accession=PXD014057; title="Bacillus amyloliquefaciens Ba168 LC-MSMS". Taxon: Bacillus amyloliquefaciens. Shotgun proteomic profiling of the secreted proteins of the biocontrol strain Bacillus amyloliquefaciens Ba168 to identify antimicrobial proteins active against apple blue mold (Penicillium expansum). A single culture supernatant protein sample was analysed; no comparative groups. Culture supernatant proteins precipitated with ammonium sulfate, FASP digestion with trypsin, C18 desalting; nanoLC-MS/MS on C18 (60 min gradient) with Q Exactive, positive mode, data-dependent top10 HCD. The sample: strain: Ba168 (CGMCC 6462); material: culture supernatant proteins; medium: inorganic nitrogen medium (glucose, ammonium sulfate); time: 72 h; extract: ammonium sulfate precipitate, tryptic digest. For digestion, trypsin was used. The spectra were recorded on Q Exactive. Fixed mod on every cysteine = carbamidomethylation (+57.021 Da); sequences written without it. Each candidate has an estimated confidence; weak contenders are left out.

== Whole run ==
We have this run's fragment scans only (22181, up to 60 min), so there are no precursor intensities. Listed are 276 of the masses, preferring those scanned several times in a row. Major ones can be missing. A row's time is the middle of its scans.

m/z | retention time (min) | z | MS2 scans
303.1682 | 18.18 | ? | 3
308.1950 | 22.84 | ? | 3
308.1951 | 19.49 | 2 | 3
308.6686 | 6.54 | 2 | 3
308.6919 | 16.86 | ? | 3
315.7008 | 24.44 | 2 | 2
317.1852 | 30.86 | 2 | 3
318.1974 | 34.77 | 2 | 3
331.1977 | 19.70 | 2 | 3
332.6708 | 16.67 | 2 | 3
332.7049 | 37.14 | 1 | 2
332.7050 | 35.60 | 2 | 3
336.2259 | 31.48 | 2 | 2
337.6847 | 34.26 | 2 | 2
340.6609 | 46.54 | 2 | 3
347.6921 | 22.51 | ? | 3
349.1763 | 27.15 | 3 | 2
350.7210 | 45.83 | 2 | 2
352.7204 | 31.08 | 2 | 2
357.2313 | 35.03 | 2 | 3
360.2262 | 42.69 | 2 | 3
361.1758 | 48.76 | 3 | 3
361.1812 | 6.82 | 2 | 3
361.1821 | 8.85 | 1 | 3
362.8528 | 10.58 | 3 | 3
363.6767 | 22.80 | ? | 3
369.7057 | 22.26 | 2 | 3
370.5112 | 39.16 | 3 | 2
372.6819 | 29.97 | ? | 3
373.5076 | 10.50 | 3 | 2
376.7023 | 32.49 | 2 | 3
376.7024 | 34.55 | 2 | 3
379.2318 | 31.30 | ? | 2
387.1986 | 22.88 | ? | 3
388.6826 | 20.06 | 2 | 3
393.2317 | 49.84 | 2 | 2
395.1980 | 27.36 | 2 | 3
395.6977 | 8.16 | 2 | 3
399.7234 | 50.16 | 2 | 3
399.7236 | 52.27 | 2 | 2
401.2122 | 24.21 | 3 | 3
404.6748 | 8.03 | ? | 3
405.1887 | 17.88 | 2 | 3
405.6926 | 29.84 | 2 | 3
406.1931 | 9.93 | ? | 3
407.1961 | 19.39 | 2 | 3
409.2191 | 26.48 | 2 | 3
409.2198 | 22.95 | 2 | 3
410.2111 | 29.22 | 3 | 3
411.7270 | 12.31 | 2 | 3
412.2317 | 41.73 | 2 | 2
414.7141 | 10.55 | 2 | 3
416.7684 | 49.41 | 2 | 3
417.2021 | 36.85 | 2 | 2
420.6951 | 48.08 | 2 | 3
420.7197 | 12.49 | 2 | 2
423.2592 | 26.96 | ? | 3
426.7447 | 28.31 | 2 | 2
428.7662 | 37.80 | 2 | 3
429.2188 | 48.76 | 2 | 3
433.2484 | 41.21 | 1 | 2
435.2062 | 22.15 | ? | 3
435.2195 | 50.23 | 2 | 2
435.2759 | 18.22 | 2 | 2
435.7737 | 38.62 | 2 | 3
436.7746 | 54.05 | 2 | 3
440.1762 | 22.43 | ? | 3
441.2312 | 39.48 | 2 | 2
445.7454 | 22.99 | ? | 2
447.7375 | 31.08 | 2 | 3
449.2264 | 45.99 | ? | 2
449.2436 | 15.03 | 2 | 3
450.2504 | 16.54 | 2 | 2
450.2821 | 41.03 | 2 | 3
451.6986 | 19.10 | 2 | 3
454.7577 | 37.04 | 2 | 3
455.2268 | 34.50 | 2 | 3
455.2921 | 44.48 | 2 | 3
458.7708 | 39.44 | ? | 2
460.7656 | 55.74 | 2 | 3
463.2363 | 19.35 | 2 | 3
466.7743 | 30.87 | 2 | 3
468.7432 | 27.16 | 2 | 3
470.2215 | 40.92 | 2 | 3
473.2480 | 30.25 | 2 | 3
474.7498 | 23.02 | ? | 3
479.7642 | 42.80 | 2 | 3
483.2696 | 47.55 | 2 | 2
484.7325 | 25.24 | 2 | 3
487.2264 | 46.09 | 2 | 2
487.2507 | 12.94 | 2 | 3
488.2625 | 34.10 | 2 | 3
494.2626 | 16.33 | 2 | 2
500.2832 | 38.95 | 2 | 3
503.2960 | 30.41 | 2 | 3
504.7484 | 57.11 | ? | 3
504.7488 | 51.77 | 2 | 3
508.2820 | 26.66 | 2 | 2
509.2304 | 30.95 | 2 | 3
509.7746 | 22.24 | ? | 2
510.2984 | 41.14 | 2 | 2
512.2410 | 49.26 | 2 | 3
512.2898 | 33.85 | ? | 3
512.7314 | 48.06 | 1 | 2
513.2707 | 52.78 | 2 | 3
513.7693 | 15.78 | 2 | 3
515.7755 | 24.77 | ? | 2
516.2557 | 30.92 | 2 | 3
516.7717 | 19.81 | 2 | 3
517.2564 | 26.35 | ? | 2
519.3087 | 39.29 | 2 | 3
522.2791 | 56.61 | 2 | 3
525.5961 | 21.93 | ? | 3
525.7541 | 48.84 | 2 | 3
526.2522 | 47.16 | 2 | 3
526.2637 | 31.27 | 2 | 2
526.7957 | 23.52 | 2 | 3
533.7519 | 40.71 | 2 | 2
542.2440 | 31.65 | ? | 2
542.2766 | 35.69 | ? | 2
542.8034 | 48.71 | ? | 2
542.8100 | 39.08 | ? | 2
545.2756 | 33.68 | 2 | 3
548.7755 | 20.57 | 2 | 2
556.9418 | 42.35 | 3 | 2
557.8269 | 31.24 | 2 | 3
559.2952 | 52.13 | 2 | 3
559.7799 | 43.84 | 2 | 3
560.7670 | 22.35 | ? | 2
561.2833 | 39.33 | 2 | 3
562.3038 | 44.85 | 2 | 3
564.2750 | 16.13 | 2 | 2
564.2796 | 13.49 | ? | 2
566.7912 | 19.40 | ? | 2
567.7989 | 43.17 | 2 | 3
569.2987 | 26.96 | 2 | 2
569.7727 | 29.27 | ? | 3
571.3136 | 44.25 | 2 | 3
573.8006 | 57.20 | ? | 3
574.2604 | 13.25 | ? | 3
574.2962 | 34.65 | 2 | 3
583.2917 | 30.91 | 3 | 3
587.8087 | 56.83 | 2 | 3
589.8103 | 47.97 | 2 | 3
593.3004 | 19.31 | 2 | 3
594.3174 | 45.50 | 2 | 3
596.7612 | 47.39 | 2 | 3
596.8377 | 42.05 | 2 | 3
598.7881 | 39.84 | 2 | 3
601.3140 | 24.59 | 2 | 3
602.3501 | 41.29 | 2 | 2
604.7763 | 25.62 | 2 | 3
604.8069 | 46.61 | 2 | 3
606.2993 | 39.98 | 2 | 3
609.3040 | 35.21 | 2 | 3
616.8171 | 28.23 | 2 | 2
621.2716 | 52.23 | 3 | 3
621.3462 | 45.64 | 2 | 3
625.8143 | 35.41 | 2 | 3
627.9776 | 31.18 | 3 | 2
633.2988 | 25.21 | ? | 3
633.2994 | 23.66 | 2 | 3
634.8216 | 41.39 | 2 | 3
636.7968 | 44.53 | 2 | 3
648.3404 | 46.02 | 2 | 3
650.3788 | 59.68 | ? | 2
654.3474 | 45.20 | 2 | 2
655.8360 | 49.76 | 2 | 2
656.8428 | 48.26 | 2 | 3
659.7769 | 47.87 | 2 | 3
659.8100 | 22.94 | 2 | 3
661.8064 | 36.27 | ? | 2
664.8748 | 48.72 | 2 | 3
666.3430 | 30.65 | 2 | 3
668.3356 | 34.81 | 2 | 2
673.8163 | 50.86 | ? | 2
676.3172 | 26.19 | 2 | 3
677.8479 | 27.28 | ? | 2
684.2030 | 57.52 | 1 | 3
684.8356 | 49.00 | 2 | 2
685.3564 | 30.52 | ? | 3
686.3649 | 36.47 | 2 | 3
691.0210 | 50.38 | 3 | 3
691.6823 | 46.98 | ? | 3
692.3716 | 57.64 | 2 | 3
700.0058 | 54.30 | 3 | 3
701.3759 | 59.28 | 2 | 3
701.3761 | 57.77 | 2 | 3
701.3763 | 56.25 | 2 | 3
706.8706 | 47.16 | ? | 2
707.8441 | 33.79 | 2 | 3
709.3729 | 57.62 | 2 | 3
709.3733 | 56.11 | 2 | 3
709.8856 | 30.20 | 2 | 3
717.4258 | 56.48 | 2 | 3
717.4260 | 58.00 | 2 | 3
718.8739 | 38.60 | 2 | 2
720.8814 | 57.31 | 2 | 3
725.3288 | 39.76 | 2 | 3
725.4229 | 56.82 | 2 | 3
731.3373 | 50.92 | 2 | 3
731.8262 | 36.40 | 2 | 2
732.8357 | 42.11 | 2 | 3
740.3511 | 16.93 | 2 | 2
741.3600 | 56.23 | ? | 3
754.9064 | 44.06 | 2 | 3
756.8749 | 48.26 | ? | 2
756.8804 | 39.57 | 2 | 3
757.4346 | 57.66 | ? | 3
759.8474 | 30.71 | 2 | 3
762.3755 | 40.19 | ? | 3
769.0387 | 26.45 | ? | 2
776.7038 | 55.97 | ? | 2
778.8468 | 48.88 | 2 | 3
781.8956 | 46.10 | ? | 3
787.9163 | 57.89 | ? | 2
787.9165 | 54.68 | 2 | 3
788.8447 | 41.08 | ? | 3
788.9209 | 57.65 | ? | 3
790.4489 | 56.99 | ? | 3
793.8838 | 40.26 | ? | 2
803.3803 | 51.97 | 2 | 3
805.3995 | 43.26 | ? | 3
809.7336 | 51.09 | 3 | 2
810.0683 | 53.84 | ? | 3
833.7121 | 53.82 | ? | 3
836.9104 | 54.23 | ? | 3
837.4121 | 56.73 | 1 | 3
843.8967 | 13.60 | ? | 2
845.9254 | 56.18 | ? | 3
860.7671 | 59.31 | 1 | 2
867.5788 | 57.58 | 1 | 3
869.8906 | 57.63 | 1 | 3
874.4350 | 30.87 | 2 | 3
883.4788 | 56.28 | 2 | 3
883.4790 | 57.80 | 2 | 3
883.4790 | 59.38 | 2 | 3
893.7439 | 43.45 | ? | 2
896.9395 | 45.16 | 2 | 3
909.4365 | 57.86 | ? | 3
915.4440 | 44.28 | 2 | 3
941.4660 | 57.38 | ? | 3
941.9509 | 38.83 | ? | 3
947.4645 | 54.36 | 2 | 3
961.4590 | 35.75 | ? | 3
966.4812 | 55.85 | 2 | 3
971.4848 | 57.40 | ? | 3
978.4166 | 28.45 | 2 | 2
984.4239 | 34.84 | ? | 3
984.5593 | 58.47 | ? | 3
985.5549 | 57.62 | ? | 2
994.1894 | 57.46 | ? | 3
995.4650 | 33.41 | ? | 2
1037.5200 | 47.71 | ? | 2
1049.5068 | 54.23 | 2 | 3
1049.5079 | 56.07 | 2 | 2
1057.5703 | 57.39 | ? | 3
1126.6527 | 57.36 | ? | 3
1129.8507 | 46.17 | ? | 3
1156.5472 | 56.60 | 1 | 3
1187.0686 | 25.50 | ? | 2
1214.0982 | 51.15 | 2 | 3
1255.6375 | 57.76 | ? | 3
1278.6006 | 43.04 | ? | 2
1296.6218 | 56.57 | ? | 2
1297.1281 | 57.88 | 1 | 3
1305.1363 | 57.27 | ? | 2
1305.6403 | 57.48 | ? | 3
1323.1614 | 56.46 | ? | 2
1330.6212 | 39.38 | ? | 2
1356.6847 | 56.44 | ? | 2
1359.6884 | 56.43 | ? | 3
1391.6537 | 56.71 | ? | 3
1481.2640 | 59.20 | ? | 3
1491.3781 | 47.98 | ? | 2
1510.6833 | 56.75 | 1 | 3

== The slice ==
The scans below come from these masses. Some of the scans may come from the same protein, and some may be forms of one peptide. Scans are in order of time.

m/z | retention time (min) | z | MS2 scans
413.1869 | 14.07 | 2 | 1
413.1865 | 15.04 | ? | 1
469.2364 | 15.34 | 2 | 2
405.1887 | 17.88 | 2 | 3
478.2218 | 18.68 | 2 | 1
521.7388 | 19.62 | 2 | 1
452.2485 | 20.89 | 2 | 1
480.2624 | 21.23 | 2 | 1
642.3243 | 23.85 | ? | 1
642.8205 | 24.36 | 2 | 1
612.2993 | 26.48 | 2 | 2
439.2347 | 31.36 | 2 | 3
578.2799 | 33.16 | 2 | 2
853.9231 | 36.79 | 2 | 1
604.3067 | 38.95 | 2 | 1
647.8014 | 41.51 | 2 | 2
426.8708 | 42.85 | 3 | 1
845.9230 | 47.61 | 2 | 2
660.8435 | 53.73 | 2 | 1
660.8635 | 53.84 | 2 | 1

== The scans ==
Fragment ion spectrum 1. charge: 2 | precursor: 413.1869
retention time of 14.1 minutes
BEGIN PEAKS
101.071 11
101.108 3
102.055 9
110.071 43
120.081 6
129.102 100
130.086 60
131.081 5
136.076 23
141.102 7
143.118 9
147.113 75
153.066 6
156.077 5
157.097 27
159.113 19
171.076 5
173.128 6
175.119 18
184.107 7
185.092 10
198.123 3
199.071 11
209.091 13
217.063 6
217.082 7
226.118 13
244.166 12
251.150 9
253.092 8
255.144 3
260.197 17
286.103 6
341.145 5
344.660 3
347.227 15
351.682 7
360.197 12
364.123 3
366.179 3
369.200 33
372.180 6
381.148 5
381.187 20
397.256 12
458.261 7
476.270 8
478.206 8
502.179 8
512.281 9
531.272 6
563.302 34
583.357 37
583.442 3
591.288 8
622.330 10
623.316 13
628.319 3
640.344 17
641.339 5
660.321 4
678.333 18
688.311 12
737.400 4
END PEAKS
Peaks accounted for: [(147.113, "y1"), (260.197, "y2"), (347.227, "y3"), (476.270, "y4"), (563.302, "y5"), (678.333, "y6"), (129.102, "y1-H2O"), (130.086, "y1-NH3"), (458.261, "y4-H2O"), (660.321, "y6-H2O"), (199.071, "b2-CH4SO"), (286.103, "b3-CH4SO"), (502.179, "b5-CH4SO"), (381.187, "precursor-CH4SO++"), (101.108, "immonium K"), (102.055, "immonium E")]
First choice: M(ox)DSESLK
Match confidence: confident, 99%

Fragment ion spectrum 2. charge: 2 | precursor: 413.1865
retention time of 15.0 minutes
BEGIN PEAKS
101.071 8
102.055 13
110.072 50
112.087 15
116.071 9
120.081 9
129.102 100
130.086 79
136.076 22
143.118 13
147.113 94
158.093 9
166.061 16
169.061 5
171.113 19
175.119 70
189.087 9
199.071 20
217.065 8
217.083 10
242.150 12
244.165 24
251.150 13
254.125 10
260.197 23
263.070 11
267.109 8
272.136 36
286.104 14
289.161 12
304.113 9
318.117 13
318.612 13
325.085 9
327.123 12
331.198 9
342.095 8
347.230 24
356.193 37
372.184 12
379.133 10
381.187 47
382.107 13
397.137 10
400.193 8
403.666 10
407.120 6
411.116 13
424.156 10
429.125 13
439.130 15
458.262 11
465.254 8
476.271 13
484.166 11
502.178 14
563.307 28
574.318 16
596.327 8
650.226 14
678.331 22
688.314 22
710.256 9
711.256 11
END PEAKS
The same precursor as scan 1. The peaks in common include that scan's y1, y2, y3, y4, y5 and y6.
Peaks accounted for: [(147.113, "y1"), (260.197, "y2"), (347.230, "y3"), (476.271, "y4"), (563.307, "y5"), (678.331, "y6"), (263.070, "b2"), (129.102, "y1-H2O"), (130.086, "y1-NH3"), (458.262, "y4-H2O"), (199.071, "b2-CH4SO"), (286.104, "b3-CH4SO"), (502.178, "b5-CH4SO"), (381.187, "precursor-CH4SO++"), (304.113, "int(SES)"), (102.055, "immonium E")]
First choice: M(ox)DSESLK
Match confidence: confident, 99%

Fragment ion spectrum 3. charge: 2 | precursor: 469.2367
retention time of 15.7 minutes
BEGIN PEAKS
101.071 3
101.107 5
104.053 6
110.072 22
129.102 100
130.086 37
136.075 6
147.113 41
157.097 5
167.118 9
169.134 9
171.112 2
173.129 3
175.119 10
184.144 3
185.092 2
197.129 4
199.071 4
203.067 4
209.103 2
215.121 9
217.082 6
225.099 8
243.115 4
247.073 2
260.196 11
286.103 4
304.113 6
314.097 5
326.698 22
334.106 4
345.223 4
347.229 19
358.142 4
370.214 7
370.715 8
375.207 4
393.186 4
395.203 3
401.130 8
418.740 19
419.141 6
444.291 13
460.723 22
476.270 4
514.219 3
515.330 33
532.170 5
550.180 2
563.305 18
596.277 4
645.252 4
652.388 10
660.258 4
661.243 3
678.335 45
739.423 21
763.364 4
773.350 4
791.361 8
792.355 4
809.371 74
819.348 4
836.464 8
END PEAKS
Compared with scan 1, this peptide measures about 112.10 Da heavier. The peaks in common include that scan's y1, y2, y3, y4, y5 and y6.
Peaks accounted for: [(147.113, "y1"), (260.196, "y2"), (347.229, "y3"), (476.270, "y4"), (563.305, "y5"), (678.335, "y6"), (809.371, "y7"), (791.361, "b7"), (129.102, "y1-H2O"), (130.086, "y1-NH3"), (792.355, "y7-NH3"), (243.115, "b2-NH3"), (358.142, "b3-NH3"), (660.258, "b6-H2O"), (661.243, "b6-NH3"), (773.350, "b7-H2O"), (101.107, "a1"), (763.364, "a7"), (460.723, "precursor-NH3++"), (199.071, "int(SE-H2O)"), (203.067, "int(DS)"), (217.082, "int(SE)"), (247.073, "int(MD)"), (286.103, "int(SES-H2O)"), (304.113, "int(SES)"), (334.106, "int(MDS)"), (419.141, "int(DSES)"), (104.053, "immonium M")]
First choice: KMDSESLK
Match confidence: confident, 99%

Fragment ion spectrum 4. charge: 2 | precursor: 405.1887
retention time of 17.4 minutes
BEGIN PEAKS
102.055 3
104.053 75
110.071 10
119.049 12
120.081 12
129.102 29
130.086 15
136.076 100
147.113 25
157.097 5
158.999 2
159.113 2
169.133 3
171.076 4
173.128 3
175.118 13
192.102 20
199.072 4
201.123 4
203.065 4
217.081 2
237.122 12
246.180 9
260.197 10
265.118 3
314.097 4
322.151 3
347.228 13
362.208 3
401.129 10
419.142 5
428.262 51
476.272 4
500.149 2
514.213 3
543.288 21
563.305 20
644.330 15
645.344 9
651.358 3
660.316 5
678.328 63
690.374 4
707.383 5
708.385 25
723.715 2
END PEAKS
Against scan 2, this peptide measures about 16.00 Da lighter. The peaks in common include scan 2's y1, y2, y3, y4, y5 and y6.
Peaks accounted for: [(147.113, "y1"), (260.197, "y2"), (347.228, "y3"), (476.272, "y4"), (563.305, "y5"), (678.328, "y6"), (129.102, "y1-H2O"), (130.086, "y1-NH3"), (660.316, "y6-H2O"), (419.142, "int(DSES)"), (102.055, "immonium E"), (104.053, "immonium M")]
First choice: MDSESLK
Match confidence: confident, 99%

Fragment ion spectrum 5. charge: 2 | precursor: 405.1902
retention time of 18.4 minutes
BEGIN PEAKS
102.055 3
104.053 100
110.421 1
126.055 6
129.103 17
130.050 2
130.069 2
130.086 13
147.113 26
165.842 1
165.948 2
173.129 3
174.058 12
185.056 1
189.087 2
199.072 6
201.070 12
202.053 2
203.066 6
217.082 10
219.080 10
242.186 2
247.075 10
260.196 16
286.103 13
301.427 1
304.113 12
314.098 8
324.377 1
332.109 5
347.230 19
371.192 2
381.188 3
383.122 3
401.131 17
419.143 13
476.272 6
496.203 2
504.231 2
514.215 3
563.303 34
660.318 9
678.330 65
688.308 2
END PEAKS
Same precursor as scan 4. The peaks in common include scan 4's y1, y2, y3, y4, y5 and y6.
Peaks accounted for: [(147.113, "y1"), (260.196, "y2"), (347.230, "y3"), (476.272, "y4"), (563.303, "y5"), (678.330, "y6"), (247.075, "b2"), (129.103, "y1-H2O"), (130.086, "y1-NH3"), (242.186, "y2-H2O"), (660.318, "y6-H2O"), (219.080, "a2"), (185.056, "int(DS-H2O)"), (189.087, "int(SE-CO)"), (199.072, "int(SE-H2O)"), (203.066, "int(DS)"), (217.082, "int(SE)"), (286.103, "int(SES-H2O)"), (304.113, "int(SES)"), (314.098, "int(DSE-H2O)"), (332.109, "int(DSE)"), (419.143, "int(DSES)"), (102.055, "immonium E"), (104.053, "immonium M")]
First choice: MDSESLK
Match confidence: confident, 99%

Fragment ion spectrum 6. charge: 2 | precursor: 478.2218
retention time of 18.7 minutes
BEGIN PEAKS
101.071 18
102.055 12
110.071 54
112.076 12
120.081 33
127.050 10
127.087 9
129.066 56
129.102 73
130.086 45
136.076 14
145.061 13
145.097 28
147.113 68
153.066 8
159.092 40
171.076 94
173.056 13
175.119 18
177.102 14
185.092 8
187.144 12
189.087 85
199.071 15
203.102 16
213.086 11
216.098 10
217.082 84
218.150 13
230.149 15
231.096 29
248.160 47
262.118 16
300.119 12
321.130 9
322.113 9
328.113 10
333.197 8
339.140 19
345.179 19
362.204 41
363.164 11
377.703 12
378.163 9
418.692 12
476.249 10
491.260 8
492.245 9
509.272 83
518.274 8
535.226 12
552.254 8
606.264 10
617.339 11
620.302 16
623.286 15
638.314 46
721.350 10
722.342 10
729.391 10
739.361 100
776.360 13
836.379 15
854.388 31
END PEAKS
Peaks accounted for: [(147.113, "y1"), (248.160, "y2"), (362.204, "y3"), (509.272, "y4"), (638.314, "y5"), (739.361, "y6"), (854.388, "y7"), (217.082, "b2"), (129.102, "y1-H2O"), (130.086, "y1-NH3"), (230.149, "y2-H2O"), (345.179, "y3-NH3"), (491.260, "y4-H2O"), (492.245, "y4-NH3"), (620.302, "y5-H2O"), (721.350, "y6-H2O"), (722.342, "y6-NH3"), (836.379, "y7-H2O"), (418.692, "y7-H2O++"), (199.071, "b2-H2O"), (300.119, "b3-H2O"), (189.087, "a2"), (203.102, "int(TE-CO)"), (213.086, "int(TE-H2O)"), (216.098, "int(NT)"), (231.096, "int(TE)"), (262.118, "int(FN)"), (363.164, "int(FNT)"), (378.163, "int(TEF)"), (102.055, "immonium E"), (120.081, "immonium F")]
First choice: TDTEFNTK
Match confidence: confident, 99%

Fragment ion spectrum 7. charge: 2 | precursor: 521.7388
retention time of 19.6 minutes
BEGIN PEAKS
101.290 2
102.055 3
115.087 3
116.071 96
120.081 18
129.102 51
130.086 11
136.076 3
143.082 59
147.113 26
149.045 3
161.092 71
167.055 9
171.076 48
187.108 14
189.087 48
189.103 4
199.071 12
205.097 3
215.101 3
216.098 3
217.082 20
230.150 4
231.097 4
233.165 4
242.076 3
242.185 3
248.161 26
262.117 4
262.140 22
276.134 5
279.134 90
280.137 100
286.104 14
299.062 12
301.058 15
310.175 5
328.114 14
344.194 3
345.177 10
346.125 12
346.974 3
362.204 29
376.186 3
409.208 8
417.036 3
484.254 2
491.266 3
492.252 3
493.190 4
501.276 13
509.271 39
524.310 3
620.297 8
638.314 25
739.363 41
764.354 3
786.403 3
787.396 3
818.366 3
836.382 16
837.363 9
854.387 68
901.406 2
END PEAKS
Relative to scan 6, the neutral mass is about 87.03 Da heavier. Recurring here: scan 6's y1, y2, y3, y4, y5, y6 and y7.
Peaks accounted for: [(147.113, "y1"), (248.161, "y2"), (362.204, "y3"), (509.271, "y4"), (638.314, "y5"), (739.363, "y6"), (854.387, "y7"), (189.087, "b2"), (129.102, "y1-H2O"), (130.086, "y1-NH3"), (230.150, "y2-H2O"), (344.194, "y3-H2O"), (345.177, "y3-NH3"), (491.266, "y4-H2O"), (620.297, "y5-H2O"), (836.382, "y7-H2O"), (837.363, "y7-NH3"), (171.076, "b2-H2O"), (286.104, "b3-H2O"), (161.092, "a2"), (199.071, "int(TD-H2O)"), (216.098, "int(NT)"), (217.082, "int(TD)"), (231.097, "int(TE)"), (262.117, "int(FN)"), (328.114, "int(DTE-H2O)"), (346.125, "int(DTE)"), (493.190, "int(DTEF)"), (102.055, "immonium E"), (120.081, "immonium F")]
First choice: STDTEFNTK
Match confidence: confident, 99%

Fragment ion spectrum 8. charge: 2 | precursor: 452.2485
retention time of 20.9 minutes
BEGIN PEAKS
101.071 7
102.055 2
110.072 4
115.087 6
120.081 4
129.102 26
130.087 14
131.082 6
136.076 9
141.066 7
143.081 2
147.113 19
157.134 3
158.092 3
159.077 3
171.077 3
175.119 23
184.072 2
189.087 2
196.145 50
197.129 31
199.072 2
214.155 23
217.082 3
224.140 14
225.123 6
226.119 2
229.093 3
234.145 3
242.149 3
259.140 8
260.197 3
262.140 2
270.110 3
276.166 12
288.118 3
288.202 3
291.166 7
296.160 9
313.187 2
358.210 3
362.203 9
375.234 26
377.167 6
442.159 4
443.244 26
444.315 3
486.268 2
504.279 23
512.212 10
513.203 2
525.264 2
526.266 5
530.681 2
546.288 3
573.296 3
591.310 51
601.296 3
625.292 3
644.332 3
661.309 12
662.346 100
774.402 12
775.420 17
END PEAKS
Peaks accounted for: [(175.119, "y1"), (276.166, "y2"), (375.234, "y3"), (504.279, "y4"), (591.310, "y5"), (296.160, "y5++"), (662.346, "y6"), (775.420, "y7"), (242.149, "b2"), (313.187, "b3"), (158.092, "y1-NH3"), (259.140, "y2-NH3"), (358.210, "y3-NH3"), (486.268, "y4-H2O"), (573.296, "y5-H2O"), (644.332, "y6-H2O"), (224.140, "b2-H2O"), (225.123, "b2-NH3"), (101.071, "a1"), (214.155, "a2"), (443.244, "precursor-H2O++"), (131.082, "int(AS-CO)"), (141.066, "int(AS-H2O)"), (159.077, "int(AS)"), (189.087, "int(SE-CO)"), (199.072, "int(SE-H2O)"), (217.082, "int(SE)"), (270.110, "int(ASE-H2O)"), (288.118, "int(ASE)"), (102.055, "immonium E")]
First choice: QLASEVTR
Match confidence: confident, 99%

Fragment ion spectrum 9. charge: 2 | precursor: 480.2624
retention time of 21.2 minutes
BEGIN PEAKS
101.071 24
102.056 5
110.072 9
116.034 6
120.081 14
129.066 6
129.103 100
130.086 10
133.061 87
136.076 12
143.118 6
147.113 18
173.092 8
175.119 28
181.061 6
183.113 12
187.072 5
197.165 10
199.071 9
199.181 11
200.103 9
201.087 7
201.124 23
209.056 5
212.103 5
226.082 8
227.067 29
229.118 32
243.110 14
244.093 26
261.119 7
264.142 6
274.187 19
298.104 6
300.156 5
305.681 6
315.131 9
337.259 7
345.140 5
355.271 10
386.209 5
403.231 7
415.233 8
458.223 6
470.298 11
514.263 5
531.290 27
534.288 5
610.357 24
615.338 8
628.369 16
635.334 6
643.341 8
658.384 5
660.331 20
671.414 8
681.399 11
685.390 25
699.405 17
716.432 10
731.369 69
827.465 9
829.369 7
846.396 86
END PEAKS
Peaks accounted for: [(133.061, "y1"), (261.119, "y2"), (355.271, "b3"), (470.298, "b4"), (628.369, "b6"), (699.405, "b7"), (827.465, "b8"), (116.034, "y1-NH3"), (243.110, "y2-H2O"), (244.093, "y2-NH3"), (315.131, "y3-NH3"), (337.259, "b3-H2O"), (610.357, "b6-H2O"), (305.681, "b6-H2O++"), (681.399, "b7-H2O"), (671.414, "a7"), (345.140, "int(DGTA)"), (101.071, "immonium Q")]
First choice: KLLDGTAQN
Match confidence: confident, 99%

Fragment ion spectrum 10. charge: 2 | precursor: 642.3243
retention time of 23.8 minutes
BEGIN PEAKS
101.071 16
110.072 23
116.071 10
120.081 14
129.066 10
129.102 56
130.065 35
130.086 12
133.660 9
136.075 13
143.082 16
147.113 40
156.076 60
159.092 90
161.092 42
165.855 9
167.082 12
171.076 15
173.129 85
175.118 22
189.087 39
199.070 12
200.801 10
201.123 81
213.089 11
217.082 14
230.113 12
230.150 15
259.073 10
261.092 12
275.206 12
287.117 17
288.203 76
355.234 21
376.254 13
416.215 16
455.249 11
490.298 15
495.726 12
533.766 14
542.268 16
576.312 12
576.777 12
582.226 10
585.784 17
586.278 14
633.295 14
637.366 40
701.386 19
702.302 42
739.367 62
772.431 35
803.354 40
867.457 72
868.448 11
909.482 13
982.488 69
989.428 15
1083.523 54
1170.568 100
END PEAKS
Peaks accounted for: [(147.113, "y1"), (275.206, "y2"), (376.254, "y3"), (490.298, "y4"), (637.366, "y5"), (867.457, "y7"), (982.488, "y8"), (1083.523, "y9"), (542.268, "y9++"), (1170.568, "y10"), (585.784, "y10++"), (201.123, "b2"), (129.102, "y1-H2O"), (130.086, "y1-NH3"), (576.777, "y10-H2O++"), (173.129, "a2"), (120.081, "immonium F")]
First choice: ISTDTEFNTKK
Match confidence: confident, 99%

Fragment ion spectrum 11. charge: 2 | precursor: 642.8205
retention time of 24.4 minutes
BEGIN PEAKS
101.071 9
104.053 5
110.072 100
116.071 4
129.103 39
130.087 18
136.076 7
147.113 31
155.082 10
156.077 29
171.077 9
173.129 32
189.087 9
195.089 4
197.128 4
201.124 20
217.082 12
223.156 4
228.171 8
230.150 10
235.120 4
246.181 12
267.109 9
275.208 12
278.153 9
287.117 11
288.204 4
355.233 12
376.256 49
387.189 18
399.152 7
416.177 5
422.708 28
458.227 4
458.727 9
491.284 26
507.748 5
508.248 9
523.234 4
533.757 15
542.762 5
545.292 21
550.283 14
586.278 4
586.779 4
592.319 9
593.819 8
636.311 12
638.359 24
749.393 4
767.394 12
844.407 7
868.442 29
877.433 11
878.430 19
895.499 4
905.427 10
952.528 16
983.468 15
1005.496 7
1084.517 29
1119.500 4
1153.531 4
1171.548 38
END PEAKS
Relative to scan 10, this peptide measures about 0.99 Da heavier. The peaks in common include that scan's b2, y1, y2 and y3. Shifted by that mass, divided by the ion's charge: that scan's y4 to 491.284, y7 to 868.442, y8 to 983.468, y9 to 1084.517, y9++ to 542.762.
Peaks accounted for: [(147.113, "y1"), (275.208, "y2"), (376.256, "y3"), (491.284, "y4"), (767.394, "y6"), (868.442, "y7"), (983.468, "y8"), (1084.517, "y9"), (542.762, "y9++"), (1171.548, "y10"), (586.278, "y10++"), (201.124, "b2"), (129.103, "y1-H2O"), (130.087, "y1-NH3"), (533.757, "y9-H2O++"), (1153.531, "y10-H2O"), (173.129, "a2"), (586.779, "y10++ isotope")]
First choice: ISTDTEFN(deam)TKK
Match confidence: confident, 99%

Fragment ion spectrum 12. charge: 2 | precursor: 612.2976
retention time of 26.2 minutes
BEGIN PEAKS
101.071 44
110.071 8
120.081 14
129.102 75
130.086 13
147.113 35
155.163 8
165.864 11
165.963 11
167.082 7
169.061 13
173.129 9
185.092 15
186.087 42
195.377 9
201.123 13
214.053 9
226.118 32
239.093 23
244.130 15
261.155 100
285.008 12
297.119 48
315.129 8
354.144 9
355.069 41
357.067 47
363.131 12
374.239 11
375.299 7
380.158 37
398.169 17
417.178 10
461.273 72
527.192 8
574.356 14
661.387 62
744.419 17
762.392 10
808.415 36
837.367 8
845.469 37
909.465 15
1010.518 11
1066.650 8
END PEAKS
Peaks accounted for: [(147.113, "y1"), (261.155, "y2"), (374.239, "y3"), (461.273, "y4"), (574.356, "y5"), (661.387, "y6"), (808.415, "y7"), (909.465, "y8"), (315.129, "b3"), (129.102, "y1-H2O"), (130.086, "y1-NH3"), (244.130, "y2-NH3"), (744.419, "y7-CH4SO"), (845.469, "y8-CH4SO"), (169.061, "b2-H2O"), (297.119, "b3-H2O"), (398.169, "b4-H2O"), (173.129, "int(SL-CO)"), (186.087, "int(GQ)"), (201.123, "int(SL)"), (101.071, "immonium Q")]
First choice: EGQTM(ox)SLSINK
Match confidence: confident, 99%

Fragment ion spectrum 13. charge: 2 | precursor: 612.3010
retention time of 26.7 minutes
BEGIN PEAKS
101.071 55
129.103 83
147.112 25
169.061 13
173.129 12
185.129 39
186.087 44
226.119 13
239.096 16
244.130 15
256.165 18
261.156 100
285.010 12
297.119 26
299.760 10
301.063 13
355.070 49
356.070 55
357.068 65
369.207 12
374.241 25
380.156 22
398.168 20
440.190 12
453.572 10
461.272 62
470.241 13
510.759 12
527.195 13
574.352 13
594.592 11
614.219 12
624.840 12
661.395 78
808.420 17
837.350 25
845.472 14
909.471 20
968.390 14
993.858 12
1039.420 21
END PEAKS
The same precursor as scan 12. Shared peaks include that scan's y1, y2, y3, y4, y5, y6, y7 and y8.
Peaks accounted for: [(147.112, "y1"), (261.156, "y2"), (374.241, "y3"), (461.272, "y4"), (574.352, "y5"), (661.395, "y6"), (808.420, "y7"), (909.471, "y8"), (129.103, "y1-H2O"), (244.130, "y2-NH3"), (845.472, "y8-CH4SO"), (510.759, "y9-NH3++"), (169.061, "b2-H2O"), (297.119, "b3-H2O"), (398.168, "b4-H2O"), (101.071, "immonium Q")]
First choice: EGQTM(ox)SLSINK
Match confidence: confident, 99%

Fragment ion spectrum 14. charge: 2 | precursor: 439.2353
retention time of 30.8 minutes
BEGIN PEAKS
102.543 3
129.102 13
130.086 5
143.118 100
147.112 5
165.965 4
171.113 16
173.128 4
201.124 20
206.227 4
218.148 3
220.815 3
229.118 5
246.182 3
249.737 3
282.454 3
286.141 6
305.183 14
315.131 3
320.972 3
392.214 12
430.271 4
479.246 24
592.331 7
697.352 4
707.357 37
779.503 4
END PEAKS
Peaks accounted for: [(147.112, "y1"), (218.148, "y2"), (305.183, "y3"), (392.214, "y4"), (479.246, "y5"), (592.331, "y6"), (707.357, "y7"), (171.113, "b2"), (286.141, "b3"), (129.102, "y1-H2O"), (130.086, "y1-NH3"), (201.124, "y2-NH3"), (143.118, "a2"), (229.118, "int(ID)")]
First choice: GIDISSSAK
Match confidence: confident, 99%

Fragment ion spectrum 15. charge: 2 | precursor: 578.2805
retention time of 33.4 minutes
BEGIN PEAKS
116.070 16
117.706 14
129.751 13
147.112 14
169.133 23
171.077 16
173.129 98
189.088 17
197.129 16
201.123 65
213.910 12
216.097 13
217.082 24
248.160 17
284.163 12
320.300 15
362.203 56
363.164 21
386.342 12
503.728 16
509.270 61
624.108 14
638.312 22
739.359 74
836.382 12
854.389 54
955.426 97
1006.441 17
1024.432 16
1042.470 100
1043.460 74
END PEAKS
Against scan 7, this peptide measures about 113.08 Da heavier. The peaks in common include scan 7's y1, y2, y3, y4, y5, y6 and y7.
Peaks accounted for: [(147.112, "y1"), (248.160, "y2"), (362.203, "y3"), (509.270, "y4"), (638.312, "y5"), (739.359, "y6"), (854.389, "y7"), (955.426, "y8"), (1042.470, "y9"), (201.123, "b2"), (836.382, "y7-H2O"), (284.163, "b3-H2O"), (173.129, "a2"), (171.077, "int(ST-H2O)"), (189.088, "int(ST)"), (216.097, "int(NT)"), (217.082, "int(TD)"), (363.164, "int(FNT)")]
First choice: ISTDTEFNTK
Match confidence: confident, 99%

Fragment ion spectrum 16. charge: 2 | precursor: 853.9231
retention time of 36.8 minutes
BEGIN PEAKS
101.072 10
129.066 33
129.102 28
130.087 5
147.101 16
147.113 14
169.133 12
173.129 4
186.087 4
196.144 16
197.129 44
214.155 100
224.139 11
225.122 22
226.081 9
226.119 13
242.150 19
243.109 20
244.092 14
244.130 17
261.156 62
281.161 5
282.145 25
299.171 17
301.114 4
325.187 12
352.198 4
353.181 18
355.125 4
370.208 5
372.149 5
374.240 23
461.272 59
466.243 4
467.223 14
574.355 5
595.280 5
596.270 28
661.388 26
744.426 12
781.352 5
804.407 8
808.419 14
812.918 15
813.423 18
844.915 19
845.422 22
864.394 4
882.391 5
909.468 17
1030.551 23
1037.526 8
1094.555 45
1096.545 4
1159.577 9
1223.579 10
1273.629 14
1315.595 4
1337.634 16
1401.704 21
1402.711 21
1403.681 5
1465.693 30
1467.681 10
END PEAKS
Against scan 13, the neutral mass is about 483.24 Da heavier. The peaks in common include that scan's y1, y2, y3, y4, y5, y6, y7 and y8.
Peaks accounted for: [(147.113, "y1"), (261.156, "y2"), (374.240, "y3"), (461.272, "y4"), (574.355, "y5"), (661.388, "y6"), (808.419, "y7"), (909.468, "y8"), (1037.526, "y9"), (1094.555, "y10"), (1337.634, "y12"), (1465.693, "y14"), (242.150, "b2"), (299.171, "b3"), (370.208, "b4"), (129.102, "y1-H2O"), (130.087, "y1-NH3"), (244.130, "y2-NH3"), (744.426, "y7-CH4SO"), (1030.551, "y10-CH4SO"), (1273.629, "y12-CH4SO"), (1401.704, "y14-CH4SO"), (224.139, "b2-H2O"), (225.122, "b2-NH3"), (281.161, "b3-H2O"), (282.145, "b3-NH3"), (352.198, "b4-H2O"), (353.181, "b4-NH3"), (466.243, "b5-H2O"), (467.223, "b5-NH3"), (595.280, "b6-H2O"), (596.270, "b6-NH3"), (781.352, "b8-NH3"), (882.391, "b9-NH3"), (1315.595, "b13-H2O"), (101.072, "a1"), (214.155, "a2"), (844.915, "precursor-H2O++"), (129.066, "int(GA)"), (186.087, "int(AN)"), (226.081, "int(NE-H2O)"), (243.109, "int(GAN)"), (244.092, "int(NE)"), (301.114, "int(NEG)"), (372.149, "int(GANE)"), (845.422, "precursor-H2O++ isotope"), (1402.711, "y14-CH4SO isotope")]
First choice: QIGANEGQTM(ox)SLSINK
Match confidence: confident, 99%

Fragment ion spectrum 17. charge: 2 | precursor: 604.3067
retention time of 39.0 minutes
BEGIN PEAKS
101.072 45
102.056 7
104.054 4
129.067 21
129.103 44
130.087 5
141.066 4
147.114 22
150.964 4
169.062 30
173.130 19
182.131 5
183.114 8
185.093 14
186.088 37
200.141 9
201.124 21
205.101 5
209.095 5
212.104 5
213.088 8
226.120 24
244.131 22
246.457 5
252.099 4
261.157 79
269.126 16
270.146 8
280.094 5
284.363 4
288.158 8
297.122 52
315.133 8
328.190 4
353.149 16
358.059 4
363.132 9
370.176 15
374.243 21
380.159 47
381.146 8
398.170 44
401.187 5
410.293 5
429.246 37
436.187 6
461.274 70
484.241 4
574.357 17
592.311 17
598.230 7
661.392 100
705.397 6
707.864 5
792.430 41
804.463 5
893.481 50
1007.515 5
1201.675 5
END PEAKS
Compared with scan 12, this peptide measures about 15.98 Da lighter. The peaks in common include scan 12's b3, y1, y2, y3, y4, y5 and y6. Shifted by that mass: that scan's y7 to 792.430, y8 to 893.481.
Peaks accounted for: [(147.114, "y1"), (261.157, "y2"), (374.243, "y3"), (461.274, "y4"), (574.357, "y5"), (661.392, "y6"), (792.430, "y7"), (893.481, "y8"), (315.133, "b3"), (129.103, "y1-H2O"), (130.087, "y1-NH3"), (244.131, "y2-NH3"), (169.062, "b2-H2O"), (297.122, "b3-H2O"), (398.170, "b4-H2O"), (102.056, "a1"), (173.130, "int(SL-CO)"), (183.114, "int(SL-H2O)"), (186.088, "int(GQ)"), (201.124, "int(SL)"), (270.146, "int(SLS-H2O)"), (288.158, "int(SLS)"), (101.072, "immonium Q"), (104.054, "immonium M")]
First choice: EGQTMSLSINK
Match confidence: fairly confident, 90%

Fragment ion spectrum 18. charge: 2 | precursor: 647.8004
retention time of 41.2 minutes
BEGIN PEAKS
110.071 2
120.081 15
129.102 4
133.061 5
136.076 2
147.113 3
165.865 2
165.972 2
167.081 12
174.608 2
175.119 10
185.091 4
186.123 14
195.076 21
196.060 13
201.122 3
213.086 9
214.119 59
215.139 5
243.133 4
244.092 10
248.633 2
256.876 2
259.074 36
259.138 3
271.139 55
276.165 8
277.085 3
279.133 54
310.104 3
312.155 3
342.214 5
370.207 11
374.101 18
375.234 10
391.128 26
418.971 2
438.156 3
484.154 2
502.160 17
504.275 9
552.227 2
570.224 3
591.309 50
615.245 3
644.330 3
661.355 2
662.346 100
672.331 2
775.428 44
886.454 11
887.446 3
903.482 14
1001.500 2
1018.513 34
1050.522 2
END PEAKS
Against scan 8, the neutral mass is about 391.10 Da heavier. Recurring here: scan 8's y1, y2, y3, y4, y5, y6 and y7.
Peaks accounted for: [(175.119, "y1"), (276.165, "y2"), (375.234, "y3"), (504.275, "y4"), (591.309, "y5"), (662.346, "y6"), (775.428, "y7"), (903.482, "y8"), (1018.513, "y9"), (277.085, "b2"), (259.138, "y2-NH3"), (644.330, "y6-H2O"), (886.454, "y8-NH3"), (213.086, "b2-CH4SO"), (259.074, "b2-H2O"), (374.101, "b3-H2O"), (502.160, "b4-H2O"), (615.245, "b5-H2O"), (201.122, "int(VT)"), (244.092, "int(DQ)"), (391.128, "int(M(ox)DQ)")]
First choice: EM(ox)DQLASEVTR
Match confidence: confident, 99%

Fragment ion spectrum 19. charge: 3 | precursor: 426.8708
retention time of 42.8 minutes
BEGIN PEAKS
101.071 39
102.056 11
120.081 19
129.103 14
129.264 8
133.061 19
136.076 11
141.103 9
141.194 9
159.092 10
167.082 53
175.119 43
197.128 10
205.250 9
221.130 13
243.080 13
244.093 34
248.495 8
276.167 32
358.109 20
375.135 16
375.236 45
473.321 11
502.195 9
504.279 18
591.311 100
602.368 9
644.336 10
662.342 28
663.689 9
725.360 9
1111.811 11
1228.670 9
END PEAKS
Relative to scan 18, this peptide measures about 16.00 Da lighter. Shared peaks include that scan's y1, y2, y3, y4, y5 and y6.
Peaks accounted for: [(175.119, "y1"), (276.167, "y2"), (375.236, "y3"), (504.279, "y4"), (591.311, "y5"), (662.342, "y6"), (644.336, "y6-H2O"), (243.080, "b2-H2O"), (358.109, "b3-H2O"), (102.056, "a1"), (244.093, "int(DQ)"), (375.135, "int(MDQ)"), (101.071, "immonium Q")]
First choice: EMDQLASEVTR
Match confidence: confident, 99%

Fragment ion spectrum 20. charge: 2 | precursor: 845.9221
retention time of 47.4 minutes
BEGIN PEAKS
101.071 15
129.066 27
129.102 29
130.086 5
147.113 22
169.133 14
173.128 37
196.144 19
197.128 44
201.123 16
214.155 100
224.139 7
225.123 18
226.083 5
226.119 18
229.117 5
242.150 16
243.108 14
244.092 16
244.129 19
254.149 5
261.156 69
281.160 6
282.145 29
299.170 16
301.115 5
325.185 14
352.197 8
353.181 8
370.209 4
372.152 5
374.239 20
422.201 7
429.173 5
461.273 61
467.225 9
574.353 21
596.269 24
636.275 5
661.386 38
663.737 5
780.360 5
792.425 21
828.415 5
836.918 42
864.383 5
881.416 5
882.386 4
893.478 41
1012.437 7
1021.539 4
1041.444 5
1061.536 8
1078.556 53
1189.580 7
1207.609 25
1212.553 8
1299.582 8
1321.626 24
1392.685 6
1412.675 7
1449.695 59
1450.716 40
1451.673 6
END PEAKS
Compared with scan 16, the neutral mass is about 16.00 Da lighter. Recurring here: that scan's b3, b4, y1, y2, y3, y4, y5 and y6. Shifted by that mass: that scan's y7 to 792.425, y8 to 893.478, y9 to 1021.539, y10 to 1078.556, y12 to 1321.626.
Peaks accounted for: [(147.113, "y1"), (261.156, "y2"), (374.239, "y3"), (461.273, "y4"), (574.353, "y5"), (661.386, "y6"), (792.425, "y7"), (893.478, "y8"), (1021.539, "y9"), (1078.556, "y10"), (1207.609, "y11"), (1321.626, "y12"), (1392.685, "y13"), (1449.695, "y14"), (242.150, "b2"), (299.170, "b3"), (370.209, "b4"), (129.102, "y1-H2O"), (130.086, "y1-NH3"), (244.129, "y2-NH3"), (1061.536, "y10-NH3"), (1189.580, "y11-H2O"), (224.139, "b2-H2O"), (225.123, "b2-NH3"), (281.160, "b3-H2O"), (282.145, "b3-NH3"), (352.197, "b4-H2O"), (353.181, "b4-NH3"), (467.225, "b5-NH3"), (596.269, "b6-NH3"), (780.360, "b8-H2O"), (881.416, "b9-H2O"), (882.386, "b9-NH3"), (1012.437, "b10-H2O"), (1212.553, "b12-H2O"), (1299.582, "b13-H2O"), (1412.675, "b14-H2O"), (101.071, "a1"), (214.155, "a2"), (836.918, "precursor-H2O++"), (129.066, "int(GA)"), (173.128, "int(SL-CO)"), (201.123, "int(SL)"), (226.083, "int(NE-H2O)"), (243.108, "int(GAN)"), (244.092, "int(NE)"), (301.115, "int(NEG)"), (372.152, "int(GANE)"), (429.173, "int(NEGQ)")]
First choice: QIGANEGQTMSLSINK
Match confidence: confident, 99%

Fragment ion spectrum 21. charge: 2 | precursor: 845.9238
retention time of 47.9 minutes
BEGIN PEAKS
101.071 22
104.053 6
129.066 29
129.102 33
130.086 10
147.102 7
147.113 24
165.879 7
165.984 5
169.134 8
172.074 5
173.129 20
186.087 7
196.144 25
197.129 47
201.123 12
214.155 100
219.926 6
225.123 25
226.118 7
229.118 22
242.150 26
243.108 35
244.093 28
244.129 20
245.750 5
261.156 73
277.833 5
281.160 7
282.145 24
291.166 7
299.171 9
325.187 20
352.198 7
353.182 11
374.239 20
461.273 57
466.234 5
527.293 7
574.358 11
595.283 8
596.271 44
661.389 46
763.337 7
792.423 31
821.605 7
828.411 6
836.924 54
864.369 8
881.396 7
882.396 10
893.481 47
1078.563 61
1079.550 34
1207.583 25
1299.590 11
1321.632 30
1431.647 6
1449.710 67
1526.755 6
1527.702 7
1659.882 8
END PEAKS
Same precursor as scan 20. Shared peaks include that scan's y5, y6, y7, y8, y10, y11, y12 and y14.
Peaks accounted for: [(147.113, "y1"), (261.156, "y2"), (374.239, "y3"), (461.273, "y4"), (574.358, "y5"), (661.389, "y6"), (792.423, "y7"), (893.481, "y8"), (1078.563, "y10"), (1207.583, "y11"), (1321.632, "y12"), (1449.710, "y14"), (242.150, "b2"), (299.171, "b3"), (129.102, "y1-H2O"), (130.086, "y1-NH3"), (244.129, "y2-NH3"), (225.123, "b2-NH3"), (281.160, "b3-H2O"), (282.145, "b3-NH3"), (352.198, "b4-H2O"), (353.182, "b4-NH3"), (466.234, "b5-H2O"), (595.283, "b6-H2O"), (596.271, "b6-NH3"), (881.396, "b9-H2O"), (882.396, "b9-NH3"), (1299.590, "b13-H2O"), (1526.755, "b15-H2O"), (1527.702, "b15-NH3"), (101.071, "a1"), (214.155, "a2"), (836.924, "precursor-H2O++"), (129.066, "int(GA)"), (173.129, "int(SL-CO)"), (186.087, "int(AN)"), (201.123, "int(SL)"), (243.108, "int(GAN)"), (244.093, "int(NE)"), (104.053, "immonium M")]
First choice: QIGANEGQTMSLSINK
Match confidence: confident, 99%

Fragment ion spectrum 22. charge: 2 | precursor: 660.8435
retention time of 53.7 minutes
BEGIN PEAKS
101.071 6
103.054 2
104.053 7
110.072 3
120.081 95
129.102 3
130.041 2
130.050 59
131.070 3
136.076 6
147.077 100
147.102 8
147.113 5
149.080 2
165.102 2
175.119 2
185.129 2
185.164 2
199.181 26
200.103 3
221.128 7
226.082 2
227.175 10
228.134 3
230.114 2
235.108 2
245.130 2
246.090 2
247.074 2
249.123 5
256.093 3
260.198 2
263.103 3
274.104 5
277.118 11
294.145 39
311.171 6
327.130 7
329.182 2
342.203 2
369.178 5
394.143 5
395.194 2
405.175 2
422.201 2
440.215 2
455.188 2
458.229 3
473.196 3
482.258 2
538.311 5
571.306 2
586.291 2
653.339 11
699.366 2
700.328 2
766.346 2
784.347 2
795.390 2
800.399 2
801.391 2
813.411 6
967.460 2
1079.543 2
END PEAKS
Peaks accounted for: [(147.077, "y1"), (294.145, "y2"), (395.194, "y3"), (227.175, "b2"), (342.203, "b3"), (571.306, "b6"), (699.366, "b7"), (813.411, "b8"), (130.050, "y1-NH3"), (277.118, "y2-NH3"), (482.258, "b5-H2O"), (199.181, "a2"), (200.103, "int(AQ)"), (221.128, "int(TF-CO)"), (228.134, "int(NL)"), (230.114, "int(GTA)"), (249.123, "int(TF)"), (256.093, "int(DGT-H2O)"), (274.104, "int(DGT)"), (311.171, "int(NLT-H2O)"), (329.182, "int(NLT)"), (101.071, "immonium Q"), (120.081, "immonium F")]
First choice: LLDGTAQNLTFQ
Match confidence: confident, 99%

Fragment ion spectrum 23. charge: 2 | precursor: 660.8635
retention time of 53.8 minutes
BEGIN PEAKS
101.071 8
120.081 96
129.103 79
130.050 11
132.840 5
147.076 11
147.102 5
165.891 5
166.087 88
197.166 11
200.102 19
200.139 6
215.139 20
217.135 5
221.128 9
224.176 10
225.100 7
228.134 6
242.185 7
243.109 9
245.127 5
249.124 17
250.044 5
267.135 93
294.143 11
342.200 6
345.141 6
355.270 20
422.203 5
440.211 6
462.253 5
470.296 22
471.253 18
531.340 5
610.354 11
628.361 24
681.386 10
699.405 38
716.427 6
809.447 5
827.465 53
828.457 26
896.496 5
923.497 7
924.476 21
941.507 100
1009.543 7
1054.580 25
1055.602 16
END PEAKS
Against scan 9, the neutral mass is about 361.20 Da heavier. The peaks in common include scan 9's b3, b4, b6, b7 and b8.
Peaks accounted for: [(166.087, "y1"), (267.135, "y2"), (242.185, "b2"), (355.270, "b3"), (470.296, "b4"), (628.361, "b6"), (699.405, "b7"), (827.465, "b8"), (941.507, "b9"), (471.253, "b9++"), (1054.580, "b10"), (249.124, "y2-H2O"), (224.176, "b2-H2O"), (610.354, "b6-H2O"), (681.386, "b7-H2O"), (809.447, "b8-H2O"), (923.497, "b9-H2O"), (924.476, "b9-NH3"), (462.253, "b9-H2O++"), (200.102, "int(AQ)"), (200.139, "int(NL-CO)"), (215.139, "int(LT)"), (228.134, "int(NL)"), (243.109, "int(QN)"), (342.200, "int(LLD)"), (345.141, "int(DGTA)"), (101.071, "immonium Q"), (120.081, "immonium F")]
First choice: KLLDGTAQNLTF
Match confidence: confident, 99%

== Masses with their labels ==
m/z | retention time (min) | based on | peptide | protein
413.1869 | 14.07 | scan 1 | M(ox)DSESLK | Flagellin (A0AAP7N7L8)
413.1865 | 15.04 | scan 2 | M(ox)DSESLK | Flagellin (A0AAP7N7L8)
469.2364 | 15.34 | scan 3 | KMDSESLK | Flagellin (A0AAP7N7L8)
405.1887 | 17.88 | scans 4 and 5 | MDSESLK | Flagellin (A0AAP7N7L8)
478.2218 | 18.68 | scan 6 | TDTEFNTK | Flagellin (A0AAP7N7L8)
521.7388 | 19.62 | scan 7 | STDTEFNTK | Flagellin (A0AAP7N7L8)
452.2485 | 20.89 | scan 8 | QLASEVTR | Flagellin (A0AAP7N7L8)
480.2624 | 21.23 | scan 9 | KLLDGTAQN | Flagellin (A0AAP7N7L8)
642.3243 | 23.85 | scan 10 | ISTDTEFNTKK | Flagellin (A0AAP7N7L8)
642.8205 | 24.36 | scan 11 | ISTDTEFN(deam)TKK | Flagellin (A0AAP7N7L8)
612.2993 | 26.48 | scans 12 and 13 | EGQTM(ox)SLSINK | Flagellin (A0AAP7N7L8)
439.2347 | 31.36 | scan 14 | GIDISSSAK | Flagellin (A0AAP7N7L8)
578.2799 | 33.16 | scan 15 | ISTDTEFNTK | Flagellin (A0AAP7N7L8)
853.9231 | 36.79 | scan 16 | QIGANEGQTM(ox)SLSINK | Flagellin (A0AAP7N7L8)
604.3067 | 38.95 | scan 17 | EGQTMSLSINK | Flagellin (A0AAP7N7L8)
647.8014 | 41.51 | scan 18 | EM(ox)DQLASEVTR | Flagellin (A0AAP7N7L8)
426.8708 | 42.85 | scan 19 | EMDQLASEVTR | Flagellin (A0AAP7N7L8)
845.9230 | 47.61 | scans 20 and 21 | QIGANEGQTMSLSINK | Flagellin (A0AAP7N7L8)
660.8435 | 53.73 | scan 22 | LLDGTAQNLTFQ | Flagellin (A0AAP7N7L8)
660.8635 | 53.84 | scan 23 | KLLDGTAQNLTF | Flagellin (A0AAP7N7L8)

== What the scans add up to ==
- Scans 1, 2, 3, 4, 5, 6, 7, 8, 9, 10, 11, 12, 13, 14, 15, 16, 17, 18, 19, 20, 21, 22 and 23: 14 peptides of Flagellin (BKP66_08155, A0AAP7N7L8). These scans cover residues 113-168 and 228-236 of its 329 residues.